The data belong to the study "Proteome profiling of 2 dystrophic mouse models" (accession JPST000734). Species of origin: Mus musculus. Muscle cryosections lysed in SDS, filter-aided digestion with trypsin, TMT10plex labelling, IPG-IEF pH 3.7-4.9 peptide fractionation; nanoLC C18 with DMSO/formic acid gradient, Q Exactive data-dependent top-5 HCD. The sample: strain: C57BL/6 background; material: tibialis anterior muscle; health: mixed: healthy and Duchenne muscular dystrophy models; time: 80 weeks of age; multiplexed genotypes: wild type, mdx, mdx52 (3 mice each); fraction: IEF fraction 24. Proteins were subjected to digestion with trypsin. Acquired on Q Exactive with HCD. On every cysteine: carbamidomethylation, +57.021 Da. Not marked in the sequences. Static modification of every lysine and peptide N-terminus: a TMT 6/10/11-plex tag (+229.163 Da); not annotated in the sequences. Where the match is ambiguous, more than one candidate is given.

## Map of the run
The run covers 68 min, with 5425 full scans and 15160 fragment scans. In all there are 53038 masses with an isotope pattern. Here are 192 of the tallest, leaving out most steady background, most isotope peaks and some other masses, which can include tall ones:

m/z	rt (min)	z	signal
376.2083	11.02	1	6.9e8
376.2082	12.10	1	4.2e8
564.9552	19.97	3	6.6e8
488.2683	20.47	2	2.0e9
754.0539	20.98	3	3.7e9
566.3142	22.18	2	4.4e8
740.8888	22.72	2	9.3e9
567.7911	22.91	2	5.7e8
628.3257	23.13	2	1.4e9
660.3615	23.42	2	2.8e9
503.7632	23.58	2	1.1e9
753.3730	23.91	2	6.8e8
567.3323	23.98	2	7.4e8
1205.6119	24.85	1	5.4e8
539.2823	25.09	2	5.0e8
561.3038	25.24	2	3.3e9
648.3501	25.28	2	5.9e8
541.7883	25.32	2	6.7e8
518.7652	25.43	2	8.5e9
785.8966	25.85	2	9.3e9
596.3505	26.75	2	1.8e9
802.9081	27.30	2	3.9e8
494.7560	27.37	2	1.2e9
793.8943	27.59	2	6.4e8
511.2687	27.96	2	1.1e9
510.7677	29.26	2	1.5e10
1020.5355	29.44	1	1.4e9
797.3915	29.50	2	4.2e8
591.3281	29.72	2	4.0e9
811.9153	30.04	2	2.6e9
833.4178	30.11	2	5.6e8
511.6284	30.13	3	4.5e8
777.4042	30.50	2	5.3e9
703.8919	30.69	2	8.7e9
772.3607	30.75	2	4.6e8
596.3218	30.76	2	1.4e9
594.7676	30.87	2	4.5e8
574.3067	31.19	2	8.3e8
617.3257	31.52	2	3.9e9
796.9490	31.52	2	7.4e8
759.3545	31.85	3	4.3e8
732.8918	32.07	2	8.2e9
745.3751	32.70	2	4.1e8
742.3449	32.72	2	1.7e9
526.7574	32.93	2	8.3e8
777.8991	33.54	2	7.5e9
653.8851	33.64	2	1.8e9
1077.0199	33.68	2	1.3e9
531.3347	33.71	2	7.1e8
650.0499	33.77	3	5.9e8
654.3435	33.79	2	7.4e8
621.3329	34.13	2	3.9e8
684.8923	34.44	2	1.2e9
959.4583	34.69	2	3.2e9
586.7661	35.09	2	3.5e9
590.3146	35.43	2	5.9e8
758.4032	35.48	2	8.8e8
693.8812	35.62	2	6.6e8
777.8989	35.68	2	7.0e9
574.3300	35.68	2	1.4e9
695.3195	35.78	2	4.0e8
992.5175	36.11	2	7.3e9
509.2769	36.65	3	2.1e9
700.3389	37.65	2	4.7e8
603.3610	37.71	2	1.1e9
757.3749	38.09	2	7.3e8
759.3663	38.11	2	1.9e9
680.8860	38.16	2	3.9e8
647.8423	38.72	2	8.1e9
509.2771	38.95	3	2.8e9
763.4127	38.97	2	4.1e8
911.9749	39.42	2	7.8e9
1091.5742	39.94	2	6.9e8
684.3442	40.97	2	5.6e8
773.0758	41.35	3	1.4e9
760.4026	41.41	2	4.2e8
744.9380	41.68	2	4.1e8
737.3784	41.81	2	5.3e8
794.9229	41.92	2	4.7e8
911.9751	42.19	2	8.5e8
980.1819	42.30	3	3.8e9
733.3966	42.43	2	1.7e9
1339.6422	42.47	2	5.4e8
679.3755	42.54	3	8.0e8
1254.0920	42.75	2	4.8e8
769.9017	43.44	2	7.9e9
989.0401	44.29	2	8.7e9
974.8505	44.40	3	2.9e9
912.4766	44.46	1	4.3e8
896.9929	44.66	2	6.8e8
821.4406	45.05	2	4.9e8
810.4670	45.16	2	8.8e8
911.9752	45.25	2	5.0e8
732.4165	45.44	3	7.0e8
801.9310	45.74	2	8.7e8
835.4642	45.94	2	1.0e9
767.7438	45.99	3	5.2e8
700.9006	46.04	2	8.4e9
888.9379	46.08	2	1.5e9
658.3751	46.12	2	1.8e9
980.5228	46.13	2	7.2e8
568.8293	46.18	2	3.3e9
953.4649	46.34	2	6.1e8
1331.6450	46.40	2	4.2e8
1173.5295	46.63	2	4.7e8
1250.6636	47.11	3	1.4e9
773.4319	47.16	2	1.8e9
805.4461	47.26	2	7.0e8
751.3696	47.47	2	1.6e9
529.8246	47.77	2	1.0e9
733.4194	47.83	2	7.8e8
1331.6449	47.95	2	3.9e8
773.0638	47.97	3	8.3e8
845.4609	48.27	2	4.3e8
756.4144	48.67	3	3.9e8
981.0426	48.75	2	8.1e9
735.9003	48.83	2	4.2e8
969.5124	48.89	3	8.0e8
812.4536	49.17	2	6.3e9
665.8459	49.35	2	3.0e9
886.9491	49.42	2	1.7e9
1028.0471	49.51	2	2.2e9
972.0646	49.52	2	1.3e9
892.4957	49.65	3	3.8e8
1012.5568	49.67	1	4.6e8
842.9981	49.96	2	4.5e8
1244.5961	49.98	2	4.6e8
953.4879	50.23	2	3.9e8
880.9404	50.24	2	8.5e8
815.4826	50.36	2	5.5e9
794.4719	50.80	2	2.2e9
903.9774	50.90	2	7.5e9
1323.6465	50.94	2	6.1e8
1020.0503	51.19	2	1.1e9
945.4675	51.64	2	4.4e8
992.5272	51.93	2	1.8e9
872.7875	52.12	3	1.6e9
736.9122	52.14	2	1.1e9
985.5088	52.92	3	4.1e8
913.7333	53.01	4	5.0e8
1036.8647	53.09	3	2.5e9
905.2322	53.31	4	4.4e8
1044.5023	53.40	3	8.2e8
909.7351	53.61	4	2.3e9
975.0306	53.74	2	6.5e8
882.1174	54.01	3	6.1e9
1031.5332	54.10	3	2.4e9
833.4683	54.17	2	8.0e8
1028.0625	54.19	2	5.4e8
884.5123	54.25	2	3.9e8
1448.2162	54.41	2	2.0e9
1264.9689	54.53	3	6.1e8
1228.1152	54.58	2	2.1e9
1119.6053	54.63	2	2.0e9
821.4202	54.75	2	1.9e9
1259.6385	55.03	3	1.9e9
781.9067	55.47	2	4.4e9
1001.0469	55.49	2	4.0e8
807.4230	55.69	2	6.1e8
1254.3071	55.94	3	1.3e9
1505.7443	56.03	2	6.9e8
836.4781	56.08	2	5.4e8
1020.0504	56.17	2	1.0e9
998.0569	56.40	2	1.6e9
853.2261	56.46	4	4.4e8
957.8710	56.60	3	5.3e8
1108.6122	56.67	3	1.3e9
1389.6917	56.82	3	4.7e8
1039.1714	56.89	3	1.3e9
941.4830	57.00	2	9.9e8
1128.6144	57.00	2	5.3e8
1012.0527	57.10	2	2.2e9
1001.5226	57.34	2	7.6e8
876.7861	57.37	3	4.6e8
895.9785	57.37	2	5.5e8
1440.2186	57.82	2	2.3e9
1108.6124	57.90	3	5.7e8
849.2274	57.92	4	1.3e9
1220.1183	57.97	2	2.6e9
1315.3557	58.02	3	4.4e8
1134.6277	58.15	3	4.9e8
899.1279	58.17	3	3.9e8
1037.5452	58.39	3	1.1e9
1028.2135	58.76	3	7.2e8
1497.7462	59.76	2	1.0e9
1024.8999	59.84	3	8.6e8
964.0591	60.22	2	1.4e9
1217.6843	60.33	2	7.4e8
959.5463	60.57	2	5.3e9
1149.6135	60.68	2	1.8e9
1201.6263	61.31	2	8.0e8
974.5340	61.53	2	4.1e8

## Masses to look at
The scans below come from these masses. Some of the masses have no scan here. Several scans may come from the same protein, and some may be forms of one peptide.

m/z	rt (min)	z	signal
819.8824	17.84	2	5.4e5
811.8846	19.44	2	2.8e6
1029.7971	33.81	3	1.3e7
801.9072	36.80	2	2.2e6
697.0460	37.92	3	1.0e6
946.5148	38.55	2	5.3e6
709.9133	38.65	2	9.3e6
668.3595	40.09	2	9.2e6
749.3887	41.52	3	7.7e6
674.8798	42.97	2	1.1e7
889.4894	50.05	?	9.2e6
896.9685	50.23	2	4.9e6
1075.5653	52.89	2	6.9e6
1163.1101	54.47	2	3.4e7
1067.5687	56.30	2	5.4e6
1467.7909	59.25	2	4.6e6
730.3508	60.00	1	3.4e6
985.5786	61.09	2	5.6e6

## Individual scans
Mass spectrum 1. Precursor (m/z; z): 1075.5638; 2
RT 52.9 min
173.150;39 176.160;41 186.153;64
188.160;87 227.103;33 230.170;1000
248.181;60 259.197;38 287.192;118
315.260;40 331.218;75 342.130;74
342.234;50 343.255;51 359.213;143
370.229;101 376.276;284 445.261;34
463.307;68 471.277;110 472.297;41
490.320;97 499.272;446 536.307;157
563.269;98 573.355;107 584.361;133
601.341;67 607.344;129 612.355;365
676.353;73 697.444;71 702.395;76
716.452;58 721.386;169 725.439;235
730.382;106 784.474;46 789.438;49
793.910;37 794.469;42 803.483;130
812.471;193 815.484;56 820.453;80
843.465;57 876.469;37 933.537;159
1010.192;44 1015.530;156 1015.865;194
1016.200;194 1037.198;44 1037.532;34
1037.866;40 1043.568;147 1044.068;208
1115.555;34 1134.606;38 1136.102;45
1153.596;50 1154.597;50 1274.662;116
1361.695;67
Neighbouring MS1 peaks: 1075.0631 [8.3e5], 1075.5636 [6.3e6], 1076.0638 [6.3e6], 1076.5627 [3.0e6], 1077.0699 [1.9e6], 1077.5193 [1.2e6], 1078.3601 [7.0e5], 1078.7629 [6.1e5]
Fragment annotation:
cleaved tag 230.17
a1 259.20
b1 287.19
internal-PED 342.13
b2-CH4SO 370.23
y1 376.28
b3-CH4SO 499.27
y2 536.31
b3 563.27
y3 607.34
b4-CH4SO 612.36
b4 676.35
y4 721.39
b5-CH4SO 725.44
b5 789.44
b6-CH4SO 812.47
y5 820.45
b6 876.47
y6 933.54
precursor-CH4SO(2+) 1043.57
precursor-CH4SO(2+) M+1 1044.07
b9-CH4SO 1153.60
b9-CH4SO M+1 1154.60
y9 1274.66
y10 1361.70
Shortlist: {"GM[Oxidation]ELLSPEDLVNACK": 0.99}
From: Vacuolar protein-sorting-associated protein 36 (Vps36, Q91XD6)

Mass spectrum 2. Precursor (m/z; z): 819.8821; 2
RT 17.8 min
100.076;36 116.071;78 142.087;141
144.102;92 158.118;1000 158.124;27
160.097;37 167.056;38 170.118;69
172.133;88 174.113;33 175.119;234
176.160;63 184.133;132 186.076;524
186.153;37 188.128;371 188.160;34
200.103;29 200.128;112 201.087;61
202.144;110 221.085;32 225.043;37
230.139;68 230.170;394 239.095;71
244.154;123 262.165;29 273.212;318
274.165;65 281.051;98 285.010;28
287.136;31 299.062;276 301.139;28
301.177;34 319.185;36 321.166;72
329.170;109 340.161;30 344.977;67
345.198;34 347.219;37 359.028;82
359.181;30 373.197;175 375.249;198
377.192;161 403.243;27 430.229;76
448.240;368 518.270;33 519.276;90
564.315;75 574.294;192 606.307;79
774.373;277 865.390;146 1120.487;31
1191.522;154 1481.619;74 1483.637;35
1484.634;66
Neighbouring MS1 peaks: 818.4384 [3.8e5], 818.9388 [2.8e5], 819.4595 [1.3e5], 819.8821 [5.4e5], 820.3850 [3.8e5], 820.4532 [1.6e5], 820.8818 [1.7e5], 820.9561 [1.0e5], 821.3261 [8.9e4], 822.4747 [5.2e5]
Fragment annotation:
y1 175.12
cleaved tag 230.17
y2-NH3 287.14
b1 448.24
b2 519.28
y5 574.29
b3 606.31
y7 774.37
b6 865.39
y11 1120.49
y12 1191.52
Shortlist: {"W[Dioxidation]ASSGDAEAQAER": 0.90}
From: Kelch-like protein 40 (Klhl40, Q9D783)

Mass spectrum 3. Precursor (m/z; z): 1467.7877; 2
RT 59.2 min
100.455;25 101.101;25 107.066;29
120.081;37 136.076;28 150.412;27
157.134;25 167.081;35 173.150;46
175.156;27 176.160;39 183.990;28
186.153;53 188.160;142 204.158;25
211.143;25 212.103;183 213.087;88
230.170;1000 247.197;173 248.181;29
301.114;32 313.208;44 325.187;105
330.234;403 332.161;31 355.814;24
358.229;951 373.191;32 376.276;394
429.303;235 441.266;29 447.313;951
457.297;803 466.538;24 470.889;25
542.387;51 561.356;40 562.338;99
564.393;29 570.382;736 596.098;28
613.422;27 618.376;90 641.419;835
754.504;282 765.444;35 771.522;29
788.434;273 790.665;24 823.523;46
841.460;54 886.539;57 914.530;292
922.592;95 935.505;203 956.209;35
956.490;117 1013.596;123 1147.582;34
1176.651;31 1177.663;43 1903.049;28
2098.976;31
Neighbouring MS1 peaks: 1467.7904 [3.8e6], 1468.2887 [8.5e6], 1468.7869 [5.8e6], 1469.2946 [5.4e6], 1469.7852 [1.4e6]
Fragment annotation:
imm F 120.08
imm Y 136.08
internal-PN 212.10
internal-PD 213.09
cleaved tag 230.17
internal-PNL 325.19
a1 330.23
b1 358.23
internal-LCV 373.19
y1 376.28
a2 429.30
y2 447.31
b2 457.30
a3 542.39
y3 562.34
b3 570.38
a4 613.42
b4 641.42
b5 754.50
y5 788.43
a6 886.54
b6 914.53
y6 935.51
b7 1013.60
y8 1147.58
Shortlist: {"QVLALCVYPNLLSSPDFPEDAK": 0.99}
From: Alanine aminotransferase 1 (Gpt, Q8QZR5)

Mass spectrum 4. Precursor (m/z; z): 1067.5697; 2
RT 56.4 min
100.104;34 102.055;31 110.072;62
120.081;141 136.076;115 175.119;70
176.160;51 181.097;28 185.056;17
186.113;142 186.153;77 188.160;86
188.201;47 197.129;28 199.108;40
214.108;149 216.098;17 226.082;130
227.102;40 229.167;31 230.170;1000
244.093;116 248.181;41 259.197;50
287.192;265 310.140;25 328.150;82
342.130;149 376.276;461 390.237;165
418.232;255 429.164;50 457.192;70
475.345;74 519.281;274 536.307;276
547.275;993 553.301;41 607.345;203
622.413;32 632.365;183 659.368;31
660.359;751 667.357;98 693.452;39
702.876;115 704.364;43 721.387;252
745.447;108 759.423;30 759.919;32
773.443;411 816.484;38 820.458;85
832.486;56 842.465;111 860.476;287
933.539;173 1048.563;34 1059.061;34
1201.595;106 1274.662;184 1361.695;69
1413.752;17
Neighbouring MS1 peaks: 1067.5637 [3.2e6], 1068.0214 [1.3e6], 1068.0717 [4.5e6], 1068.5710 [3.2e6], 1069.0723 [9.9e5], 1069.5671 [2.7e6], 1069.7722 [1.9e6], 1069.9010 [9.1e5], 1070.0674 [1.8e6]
Against scan 1, this peptide measures about 15.99 Da lighter. The peaks in common include scan 1's y1, y2, y3, y4, y5, y6, y9 and y10. Shifted by that mass: that scan's b3 to 547.28, b4 to 660.36, b5 to 773.44, b6 to 860.48.
Fragment annotation:
imm E 102.06
internal-PE-CO 199.11
internal-PE 227.10
cleaved tag 230.17
a1 259.20
b1 287.19
internal-PED 342.13
y1 376.28
a2 390.24
b2 418.23
internal-SPED 429.16
a3 519.28
y2 536.31
b3 547.28
y3 607.35
a4 632.37
b4 660.36
y4-NH3 704.36
y4 721.39
a5 745.45
b5 773.44
y5 820.46
a6 832.49
b6-H2O 842.47
b6 860.48
y6 933.54
y7 1048.56
precursor-NH3(2+) 1059.06
b9 1201.60
y9 1274.66
y10 1361.70
b11 1413.75
Shortlist: {"GMELLSPEDLVNACK": 0.99}
From: Vacuolar protein-sorting-associated protein 36 (Vps36, Q91XD6)

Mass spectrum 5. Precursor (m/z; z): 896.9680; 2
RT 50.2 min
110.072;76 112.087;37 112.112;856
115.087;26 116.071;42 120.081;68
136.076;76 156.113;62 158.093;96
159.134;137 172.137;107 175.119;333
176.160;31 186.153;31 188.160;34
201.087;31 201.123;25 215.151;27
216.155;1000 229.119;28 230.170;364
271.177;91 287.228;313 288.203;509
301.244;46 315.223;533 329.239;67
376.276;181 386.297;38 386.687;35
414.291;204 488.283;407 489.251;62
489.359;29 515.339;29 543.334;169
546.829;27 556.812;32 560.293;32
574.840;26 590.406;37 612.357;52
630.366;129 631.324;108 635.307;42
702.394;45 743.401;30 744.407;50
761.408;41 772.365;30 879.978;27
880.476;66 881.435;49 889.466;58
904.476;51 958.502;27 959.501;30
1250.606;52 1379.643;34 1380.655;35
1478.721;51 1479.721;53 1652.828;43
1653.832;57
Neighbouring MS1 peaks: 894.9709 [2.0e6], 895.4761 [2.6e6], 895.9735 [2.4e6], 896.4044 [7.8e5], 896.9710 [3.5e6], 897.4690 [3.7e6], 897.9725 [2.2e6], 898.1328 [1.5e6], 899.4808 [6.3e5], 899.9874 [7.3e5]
Fragment annotation:
imm R-NH3 112.09
y1-NH3 158.09
y1 175.12
cleaved tag 230.17
y2-NH3 271.18
y2 288.20
a1 301.24
b1 329.24
y4 488.28
a3 515.34
b3 543.33
b4-H2O 612.36
b4 630.37
b5-H2O 743.40
b5 761.41
b6 889.47
y8 904.48
y11 1250.61
Shortlist: {"VVDSMQSTLDAEIR": 0.75}

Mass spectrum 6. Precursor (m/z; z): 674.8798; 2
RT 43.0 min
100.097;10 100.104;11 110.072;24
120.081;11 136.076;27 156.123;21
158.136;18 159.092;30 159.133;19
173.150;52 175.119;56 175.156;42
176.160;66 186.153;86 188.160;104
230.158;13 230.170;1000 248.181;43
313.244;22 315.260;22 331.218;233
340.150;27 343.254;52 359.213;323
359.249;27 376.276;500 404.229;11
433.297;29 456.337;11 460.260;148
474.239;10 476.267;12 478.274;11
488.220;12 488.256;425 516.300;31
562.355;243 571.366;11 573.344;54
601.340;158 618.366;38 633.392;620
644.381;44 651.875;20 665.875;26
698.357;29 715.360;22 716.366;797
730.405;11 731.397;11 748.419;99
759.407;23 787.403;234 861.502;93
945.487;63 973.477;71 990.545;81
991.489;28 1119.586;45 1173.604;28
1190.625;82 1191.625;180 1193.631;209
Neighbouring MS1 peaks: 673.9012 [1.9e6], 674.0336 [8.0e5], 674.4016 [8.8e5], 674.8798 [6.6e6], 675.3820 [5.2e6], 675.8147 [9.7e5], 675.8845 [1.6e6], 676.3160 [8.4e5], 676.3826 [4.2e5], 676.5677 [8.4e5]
Fragment annotation: nothing assigned
Shortlist: no peptide assigned

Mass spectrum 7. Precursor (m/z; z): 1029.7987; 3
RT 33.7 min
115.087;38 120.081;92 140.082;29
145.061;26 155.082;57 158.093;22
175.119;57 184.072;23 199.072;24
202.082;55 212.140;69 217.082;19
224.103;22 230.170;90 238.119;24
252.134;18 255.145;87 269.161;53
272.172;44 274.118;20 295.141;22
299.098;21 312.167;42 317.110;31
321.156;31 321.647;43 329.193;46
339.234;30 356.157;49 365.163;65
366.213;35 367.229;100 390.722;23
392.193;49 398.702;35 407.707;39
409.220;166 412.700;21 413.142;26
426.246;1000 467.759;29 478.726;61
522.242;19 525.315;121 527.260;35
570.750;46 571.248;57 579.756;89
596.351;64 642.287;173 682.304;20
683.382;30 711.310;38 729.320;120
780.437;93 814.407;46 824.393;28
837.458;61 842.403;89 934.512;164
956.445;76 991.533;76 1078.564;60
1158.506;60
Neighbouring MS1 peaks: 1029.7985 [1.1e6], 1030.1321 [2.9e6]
Fragment annotation:
imm F 120.08
internal-GS 145.06
internal-GP 155.08
y1-NH3 158.09
y1 175.12
internal-NS-H2O 184.07
internal-SE-H2O 199.07
internal-NS 202.08
internal-SE 217.08
cleaved tag 230.17
internal-PGP 252.13
y2-NH3 255.15
y2 272.17
internal-NSD-H2O 299.10
y3-NH3 312.17
internal-NSD 317.11
b3(2+) 321.65
y3 329.19
a1 339.23
b4-H2O(2+) 356.16
b4(2+) 365.16
b1 367.23
y8(2+) 390.72
y4-NH3 409.22
b5-H2O(2+) 412.70
y4 426.25
y10(2+) 467.76
b6(2+) 478.73
b7(2+) 522.24
y5 525.32
b2 527.26
b8-H2O(2+) 570.75
b8-NH3(2+) 571.25
b8(2+) 579.76
y6 596.35
b3 642.29
y7 683.38
b4-H2O 711.31
b4 729.32
y8 780.44
a5 814.41
b5-H2O 824.39
y9 837.46
b5 842.40
y10 934.51
b6 956.45
y11 991.53
y12 1078.56
b8 1158.51
Shortlist: {"HCDSINSDFGSESGGGGDSGPGPSAVPGPR with an M+1 precursor": 0.99}
From: Serine/threonine-protein kinase Nek9 (Nek9, Q8K1R7)

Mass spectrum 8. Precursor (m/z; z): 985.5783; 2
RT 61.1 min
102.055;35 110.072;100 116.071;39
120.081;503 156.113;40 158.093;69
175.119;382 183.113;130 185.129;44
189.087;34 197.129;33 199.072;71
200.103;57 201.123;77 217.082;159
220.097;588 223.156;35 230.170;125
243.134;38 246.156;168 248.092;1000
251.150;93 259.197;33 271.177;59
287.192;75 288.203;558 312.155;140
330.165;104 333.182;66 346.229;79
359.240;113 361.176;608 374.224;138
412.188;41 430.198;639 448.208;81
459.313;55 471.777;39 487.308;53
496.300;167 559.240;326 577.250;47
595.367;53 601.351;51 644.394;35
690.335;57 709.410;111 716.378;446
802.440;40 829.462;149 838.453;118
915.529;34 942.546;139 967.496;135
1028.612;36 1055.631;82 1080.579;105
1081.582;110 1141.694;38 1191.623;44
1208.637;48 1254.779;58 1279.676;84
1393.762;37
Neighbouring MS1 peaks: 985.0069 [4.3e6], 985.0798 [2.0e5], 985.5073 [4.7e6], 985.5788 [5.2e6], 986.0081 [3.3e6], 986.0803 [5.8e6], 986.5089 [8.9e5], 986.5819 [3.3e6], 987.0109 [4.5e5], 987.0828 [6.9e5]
Fragment annotation:
y1-NH3 158.09
y1 175.12
cleaved tag 230.17
a1 259.20
y2-NH3 271.18
b1 287.19
y2 288.20
internal-TDL-H2O 312.16
internal-TDL 330.17
a2 346.23
b2 374.22
a3 459.31
b3 487.31
b4 601.35
b5 716.38
y7 802.44
b6 829.46
y8 915.53
b7 942.55
y9 1028.61
b8 1055.63
y10 1141.69
y11 1254.78
Shortlist: {"GSINDIILIALNTDLR": 0.99}
From: Tudor domain-containing protein 3 (Tdrd3, Q91W18)

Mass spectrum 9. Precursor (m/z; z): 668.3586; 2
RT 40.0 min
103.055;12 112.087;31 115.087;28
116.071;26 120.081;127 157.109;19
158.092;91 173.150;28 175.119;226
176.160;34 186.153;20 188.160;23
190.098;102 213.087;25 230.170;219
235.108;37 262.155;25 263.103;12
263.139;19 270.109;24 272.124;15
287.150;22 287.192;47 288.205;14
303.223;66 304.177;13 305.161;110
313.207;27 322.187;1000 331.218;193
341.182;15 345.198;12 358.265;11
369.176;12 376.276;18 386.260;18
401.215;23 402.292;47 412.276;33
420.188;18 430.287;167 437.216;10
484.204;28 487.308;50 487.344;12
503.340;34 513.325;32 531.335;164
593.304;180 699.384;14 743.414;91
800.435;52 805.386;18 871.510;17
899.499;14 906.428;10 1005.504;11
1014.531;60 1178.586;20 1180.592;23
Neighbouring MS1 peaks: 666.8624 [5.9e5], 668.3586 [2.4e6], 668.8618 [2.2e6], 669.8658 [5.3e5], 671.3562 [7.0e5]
Fragment annotation:
imm R-NH3 112.09
imm F 120.08
y1-H2O 157.11
y1-NH3 158.09
y1 175.12
internal-PD 213.09
cleaved tag 230.17
internal-DF-CO 235.11
internal-DF 263.10
internal-PDG 270.11
internal-DGV 272.12
a1 303.22
y2-H2O 304.18
y2-NH3 305.16
y2 322.19
b1 331.22
internal-PDGV 369.18
a2 402.29
b2-H2O 412.28
y3-NH3 420.19
b2 430.29
y3 437.22
internal-PDGVD 484.20
a3 503.34
b3-H2O 513.33
b3 531.34
y5 593.30
b5 743.41
b6 800.44
y7 805.39
a7 871.51
b7 899.50
y8 906.43
y9 1005.50
b8 1014.53
Shortlist: {"TVTPDGVDFR": 0.99}
From: Carnitine O-palmitoyltransferase 1, muscle isoform (Cpt1b, Q924X2)

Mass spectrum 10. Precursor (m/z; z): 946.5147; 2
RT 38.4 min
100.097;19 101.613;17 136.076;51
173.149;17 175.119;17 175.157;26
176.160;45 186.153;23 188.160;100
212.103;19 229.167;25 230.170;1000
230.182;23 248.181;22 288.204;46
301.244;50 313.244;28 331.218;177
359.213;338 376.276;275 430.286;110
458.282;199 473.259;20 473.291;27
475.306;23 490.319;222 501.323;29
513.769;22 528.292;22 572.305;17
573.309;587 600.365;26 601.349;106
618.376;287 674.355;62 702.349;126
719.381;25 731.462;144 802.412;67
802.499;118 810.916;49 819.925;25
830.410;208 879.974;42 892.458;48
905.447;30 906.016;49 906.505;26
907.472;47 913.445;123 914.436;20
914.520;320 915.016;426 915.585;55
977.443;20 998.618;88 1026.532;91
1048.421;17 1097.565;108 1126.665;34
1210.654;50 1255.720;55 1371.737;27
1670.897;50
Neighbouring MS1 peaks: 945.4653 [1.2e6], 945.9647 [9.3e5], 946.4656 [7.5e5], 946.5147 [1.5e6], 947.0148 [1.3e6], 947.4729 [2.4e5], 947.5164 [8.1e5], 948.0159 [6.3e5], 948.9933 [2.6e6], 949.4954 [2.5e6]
Fragment annotation:
cleaved tag 230.17
a1 331.22
b1 359.21
y1 376.28
a2 430.29
b2 458.28
y2-NH3 473.29
y2 490.32
b3 573.31
y3-H2O 600.37
y3-NH3 601.35
y3 618.38
a4 674.36
b4 702.35
y4 731.46
a5 802.41
y5 802.50
b5 830.41
b6-CH4SO 913.45
precursor-CH4SO(2+) 914.52
precursor-CH4SO(2+) M+1 915.02
y6 915.59
b6 977.44
y7-CH4SO 998.62
b7-CH4SO 1026.53
b8-CH4SO 1097.57
b9-CH4SO 1210.65
y9-CH4SO 1255.72
Shortlist: {"EVDEQM[Oxidation]LAIQNK": 0.99}
From: Tubulin beta-6 chain (Tubb6, Q922F4)

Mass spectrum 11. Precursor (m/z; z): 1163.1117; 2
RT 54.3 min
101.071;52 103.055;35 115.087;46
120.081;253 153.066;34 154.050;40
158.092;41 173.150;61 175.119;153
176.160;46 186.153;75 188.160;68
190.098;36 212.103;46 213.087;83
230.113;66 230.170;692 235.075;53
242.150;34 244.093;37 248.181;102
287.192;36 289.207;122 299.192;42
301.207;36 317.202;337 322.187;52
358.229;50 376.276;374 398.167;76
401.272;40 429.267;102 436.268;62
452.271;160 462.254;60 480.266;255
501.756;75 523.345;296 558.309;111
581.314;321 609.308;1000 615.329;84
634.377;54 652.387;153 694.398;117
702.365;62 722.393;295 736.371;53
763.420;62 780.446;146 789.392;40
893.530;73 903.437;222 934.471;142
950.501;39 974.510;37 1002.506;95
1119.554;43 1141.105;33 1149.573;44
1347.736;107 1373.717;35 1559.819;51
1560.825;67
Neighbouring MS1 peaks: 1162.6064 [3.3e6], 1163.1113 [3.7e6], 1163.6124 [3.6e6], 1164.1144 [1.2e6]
Fragment annotation:
imm Q 101.07
imm F 120.08
y1-NH3 158.09
y1 175.12
internal-PD 213.09
cleaved tag 230.17
a1 289.21
b1 317.20
y2 322.19
internal-PDGQ 398.17
a2 452.27
b2-H2O 462.25
b2 480.27
a3 581.31
b3 609.31
a4 694.40
b4 722.39
b6 934.47
b8 1119.55
y12-NH3 1373.72
Shortlist: {"SYELPDGQVITIGN[Deamidated]ERFR with an M+1 precursor": 0.70}
From: Actin, alpha skeletal muscle (Acta1, P68134) (or a close relative), if the peptide is right

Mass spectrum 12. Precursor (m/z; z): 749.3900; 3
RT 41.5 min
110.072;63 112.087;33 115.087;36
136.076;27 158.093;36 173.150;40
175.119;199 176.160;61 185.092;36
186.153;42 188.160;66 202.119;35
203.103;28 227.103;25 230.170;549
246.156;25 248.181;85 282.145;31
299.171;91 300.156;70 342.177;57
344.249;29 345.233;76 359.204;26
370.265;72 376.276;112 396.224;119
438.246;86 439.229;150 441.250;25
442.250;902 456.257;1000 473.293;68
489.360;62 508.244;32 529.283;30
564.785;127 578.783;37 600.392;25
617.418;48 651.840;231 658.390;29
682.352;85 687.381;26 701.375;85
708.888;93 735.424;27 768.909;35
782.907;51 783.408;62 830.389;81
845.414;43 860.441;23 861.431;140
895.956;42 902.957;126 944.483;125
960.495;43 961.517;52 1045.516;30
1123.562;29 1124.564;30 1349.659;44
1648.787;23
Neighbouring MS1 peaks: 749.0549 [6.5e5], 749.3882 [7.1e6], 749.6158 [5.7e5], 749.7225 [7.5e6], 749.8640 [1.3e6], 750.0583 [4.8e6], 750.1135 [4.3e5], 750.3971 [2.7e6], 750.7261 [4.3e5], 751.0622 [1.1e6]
Fragment annotation:
imm R-NH3 112.09
imm Y 136.08
y1-NH3 158.09
y1 175.12
internal-PS 185.09
internal-PE 227.10
cleaved tag 230.17
internal-PPS 282.15
y3-NH3 342.18
y3 359.20
y4-H2O 438.25
y4-NH3 439.23
b2 442.25
y4 456.26
internal-DK 473.29
internal-PEPPS 508.24
b3 529.28
b7(2+) 651.84
y6 682.35
b8(2+) 701.38
y10(2+) 708.89
internal-KDVY 735.42
b9(2+) 782.91
b9(2+) M+1 783.41
b5 830.39
y7 845.41
b11(2+) 895.96
y13(2+) 902.96
y8 944.48
Shortlist: {"PDSWDKDVYPEPPSR": 0.99}
From: NADH dehydrogenase [ubiquinone] 1 beta subcomplex subunit 10 (Ndufb10, Q9DCS9)

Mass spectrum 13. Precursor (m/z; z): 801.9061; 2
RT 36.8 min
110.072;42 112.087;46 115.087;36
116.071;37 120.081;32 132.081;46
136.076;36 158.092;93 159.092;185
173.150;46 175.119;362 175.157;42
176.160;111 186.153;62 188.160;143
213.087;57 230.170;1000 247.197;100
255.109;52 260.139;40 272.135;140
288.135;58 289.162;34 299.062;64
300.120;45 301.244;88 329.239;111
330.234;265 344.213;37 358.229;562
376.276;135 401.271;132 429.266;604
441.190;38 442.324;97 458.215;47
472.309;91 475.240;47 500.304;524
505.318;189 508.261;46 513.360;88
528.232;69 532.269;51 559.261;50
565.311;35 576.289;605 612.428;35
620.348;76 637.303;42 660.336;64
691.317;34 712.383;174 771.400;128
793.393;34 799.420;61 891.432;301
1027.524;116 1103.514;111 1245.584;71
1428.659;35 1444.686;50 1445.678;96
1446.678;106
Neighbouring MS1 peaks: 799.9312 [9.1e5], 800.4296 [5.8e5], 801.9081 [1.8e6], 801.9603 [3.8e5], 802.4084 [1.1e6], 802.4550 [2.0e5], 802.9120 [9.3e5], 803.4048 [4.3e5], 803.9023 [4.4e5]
Fragment annotation:
imm R-NH3 112.09
y1-NH3 158.09
imm W 159.09
y1 175.12
internal-PD 213.09
cleaved tag 230.17
internal-TW-CO 260.14
y2-NH3 272.14
internal-TW 288.14
y2 289.16
internal-PDS 300.12
a1 330.23
b1 358.23
a2 401.27
b2 429.27
y3-NH3 458.22
a3 472.31
y3 475.24
b3 500.30
internal-PDSLD 528.23
y4-NH3 559.26
y4 576.29
y5 691.32
b5 712.38
precursor-NH3(2+) 793.39
b6 799.42
y7 891.43
b8 1027.52
y9 1103.51
y11 1245.58
Shortlist: {"QAAPDSLDTWNR": 0.99}
From: Protein prune homolog 2 (Prune2, Q52KR3)

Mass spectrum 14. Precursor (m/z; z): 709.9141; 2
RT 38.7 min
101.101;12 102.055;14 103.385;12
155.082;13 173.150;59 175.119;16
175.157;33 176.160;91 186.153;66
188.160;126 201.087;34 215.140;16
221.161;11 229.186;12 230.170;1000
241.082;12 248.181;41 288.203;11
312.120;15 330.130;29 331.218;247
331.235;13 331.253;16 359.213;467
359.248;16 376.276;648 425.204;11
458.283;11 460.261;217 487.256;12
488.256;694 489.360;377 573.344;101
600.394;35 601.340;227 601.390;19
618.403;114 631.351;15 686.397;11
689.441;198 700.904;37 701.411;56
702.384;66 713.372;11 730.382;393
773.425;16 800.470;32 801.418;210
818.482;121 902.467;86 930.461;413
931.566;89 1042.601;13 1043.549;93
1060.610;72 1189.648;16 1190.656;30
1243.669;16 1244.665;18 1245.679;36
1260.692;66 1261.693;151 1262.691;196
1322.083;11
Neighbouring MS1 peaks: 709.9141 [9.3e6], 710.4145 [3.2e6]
Fragment annotation:
imm E 102.06
internal-EA 201.09
cleaved tag 230.17
internal-EAE-H2O 312.12
internal-EAE 330.13
a1 331.22
b1 359.21
y1-NH3 359.25
y1 376.28
a2 460.26
b2 488.26
y2 489.36
a3 573.34
y3-H2O 600.39
b3 601.34
y3 618.40
y4 689.44
precursor-H2O(2+) 700.90
precursor-H2O(2+) M+1 701.41
a4 702.38
b4 730.38
a5 773.43
y5-H2O 800.47
b5 801.42
y5 818.48
a6 902.47
b6 930.46
y6 931.57
y7-H2O 1042.60
b7 1043.55
y7 1060.61
Shortlist: {"EEIEAEIK": 0.99}
From: 26S proteasome non-ATPase regulatory subunit 9 (Psmd9, Q9CR00)

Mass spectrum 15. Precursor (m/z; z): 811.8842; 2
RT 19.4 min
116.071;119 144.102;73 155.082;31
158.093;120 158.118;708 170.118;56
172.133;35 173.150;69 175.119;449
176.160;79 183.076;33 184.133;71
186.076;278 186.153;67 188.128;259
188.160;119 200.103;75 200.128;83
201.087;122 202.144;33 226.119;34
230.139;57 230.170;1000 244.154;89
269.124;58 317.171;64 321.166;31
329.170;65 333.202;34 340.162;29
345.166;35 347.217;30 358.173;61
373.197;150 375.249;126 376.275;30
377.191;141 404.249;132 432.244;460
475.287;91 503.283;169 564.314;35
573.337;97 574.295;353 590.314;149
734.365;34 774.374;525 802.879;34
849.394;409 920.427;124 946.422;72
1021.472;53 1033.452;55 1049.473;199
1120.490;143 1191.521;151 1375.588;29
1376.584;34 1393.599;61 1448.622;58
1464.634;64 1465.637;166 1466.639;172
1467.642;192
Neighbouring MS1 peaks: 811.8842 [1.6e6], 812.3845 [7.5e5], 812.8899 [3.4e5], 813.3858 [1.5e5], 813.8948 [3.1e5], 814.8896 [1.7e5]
Relative to scan 2, the neutral mass is about 16.00 Da lighter. Recurring here: that scan's y1, y5, y7 and y12. Shifted by that mass: that scan's b1 to 432.24, b2 to 503.28, b3 to 590.31, b6 to 849.39.
Fragment annotation:
y1-NH3 158.09
y1 175.12
internal-AE-H2O 183.08
internal-AQ 200.10
internal-AE 201.09
cleaved tag 230.17
y3-NH3 358.17
a1 404.25
b1 432.24
a2 475.29
b2 503.28
y5 574.30
b3 590.31
b5 734.37
y7 774.37
precursor-H2O(2+) 802.88
b6 849.39
b7 920.43
y9 946.42
a8 1021.47
y10 1033.45
b8 1049.47
y12 1191.52
Shortlist: {"W[Oxidation]ASSGDAEAQAER": 0.90}
From: Kelch-like protein 40 (Klhl40, Q9D783)

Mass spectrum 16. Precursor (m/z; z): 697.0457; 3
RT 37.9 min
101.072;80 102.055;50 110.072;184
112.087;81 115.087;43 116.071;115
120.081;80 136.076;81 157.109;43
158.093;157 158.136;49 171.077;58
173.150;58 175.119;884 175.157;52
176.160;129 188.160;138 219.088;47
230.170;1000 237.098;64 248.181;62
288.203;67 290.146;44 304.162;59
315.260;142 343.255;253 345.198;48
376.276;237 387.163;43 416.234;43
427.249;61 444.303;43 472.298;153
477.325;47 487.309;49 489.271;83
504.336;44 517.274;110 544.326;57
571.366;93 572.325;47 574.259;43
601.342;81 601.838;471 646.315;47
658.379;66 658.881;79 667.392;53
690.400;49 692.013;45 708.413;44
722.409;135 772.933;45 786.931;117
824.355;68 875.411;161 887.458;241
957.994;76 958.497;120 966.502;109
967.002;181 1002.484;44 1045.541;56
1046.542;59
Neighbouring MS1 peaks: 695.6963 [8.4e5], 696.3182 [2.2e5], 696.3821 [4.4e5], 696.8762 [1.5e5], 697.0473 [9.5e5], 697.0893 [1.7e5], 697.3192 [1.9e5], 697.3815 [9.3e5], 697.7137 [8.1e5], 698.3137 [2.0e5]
Fragment annotation:
imm Q 101.07
imm E 102.06
imm R-NH3 112.09
y1-H2O 157.11
y1-NH3 158.09
y1 175.12
cleaved tag 230.17
y2 290.15
a1 315.26
b1 343.26
y3-NH3 387.16
a2 444.30
b2 472.30
internal-EK 487.31
y4 517.27
b5(2+) 544.33
b3 601.34
b6(2+) 601.84
y5 646.32
b7(2+) 658.38
b7(2+) M+1 658.88
b8(2+) 722.41
b9(2+) 786.93
y7 887.46
y8 1002.48
Shortlist: {"LQ[Deamidated]EKEDLQELNDR": 0.99}
From: Prelamin-A/C (Lmna, P48678)

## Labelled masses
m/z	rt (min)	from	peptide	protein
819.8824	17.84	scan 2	W[Dioxidation]ASSGDAEAQAER	Klhl40
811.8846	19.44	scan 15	W[Oxidation]ASSGDAEAQAER	Klhl40
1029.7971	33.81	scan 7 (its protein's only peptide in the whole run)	HCDSINSDFGSESGGGGDSGPGPSAVPGPR with an M+1 precursor	Nek9 (rests on one peptide)
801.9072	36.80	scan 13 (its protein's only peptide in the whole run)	QAAPDSLDTWNR	Prune2 (rests on one peptide)
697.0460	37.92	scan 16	LQ[Deamidated]EKEDLQELNDR	Lmna
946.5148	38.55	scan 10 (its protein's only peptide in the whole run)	EVDEQM[Oxidation]LAIQNK	Tubb6 (rests on one peptide)
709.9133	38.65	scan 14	EEIEAEIK	Psmd9
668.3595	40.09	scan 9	TVTPDGVDFR	Cpt1b
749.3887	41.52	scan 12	PDSWDKDVYPEPPSR	Ndufb10
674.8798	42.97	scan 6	unassigned	-
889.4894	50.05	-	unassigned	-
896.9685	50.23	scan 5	VVDSMQSTLDAEIR (uncertain)	-
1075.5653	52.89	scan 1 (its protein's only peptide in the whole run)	GM[Oxidation]ELLSPEDLVNACK	Vps36 (rests on one peptide)
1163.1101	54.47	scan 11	SYELPDGQVITIGN[Deamidated]ERFR with an M+1 precursor (uncertain)	Acta1 (or a close relative), if the peptide is right
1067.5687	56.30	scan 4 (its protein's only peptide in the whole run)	GMELLSPEDLVNACK	Vps36 (rests on one peptide)
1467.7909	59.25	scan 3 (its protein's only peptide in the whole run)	QVLALCVYPNLLSSPDFPEDAK	Gpt (rests on one peptide)
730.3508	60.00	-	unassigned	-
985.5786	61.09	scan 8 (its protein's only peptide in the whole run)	GSINDIILIALNTDLR	Tdrd3 (rests on one peptide)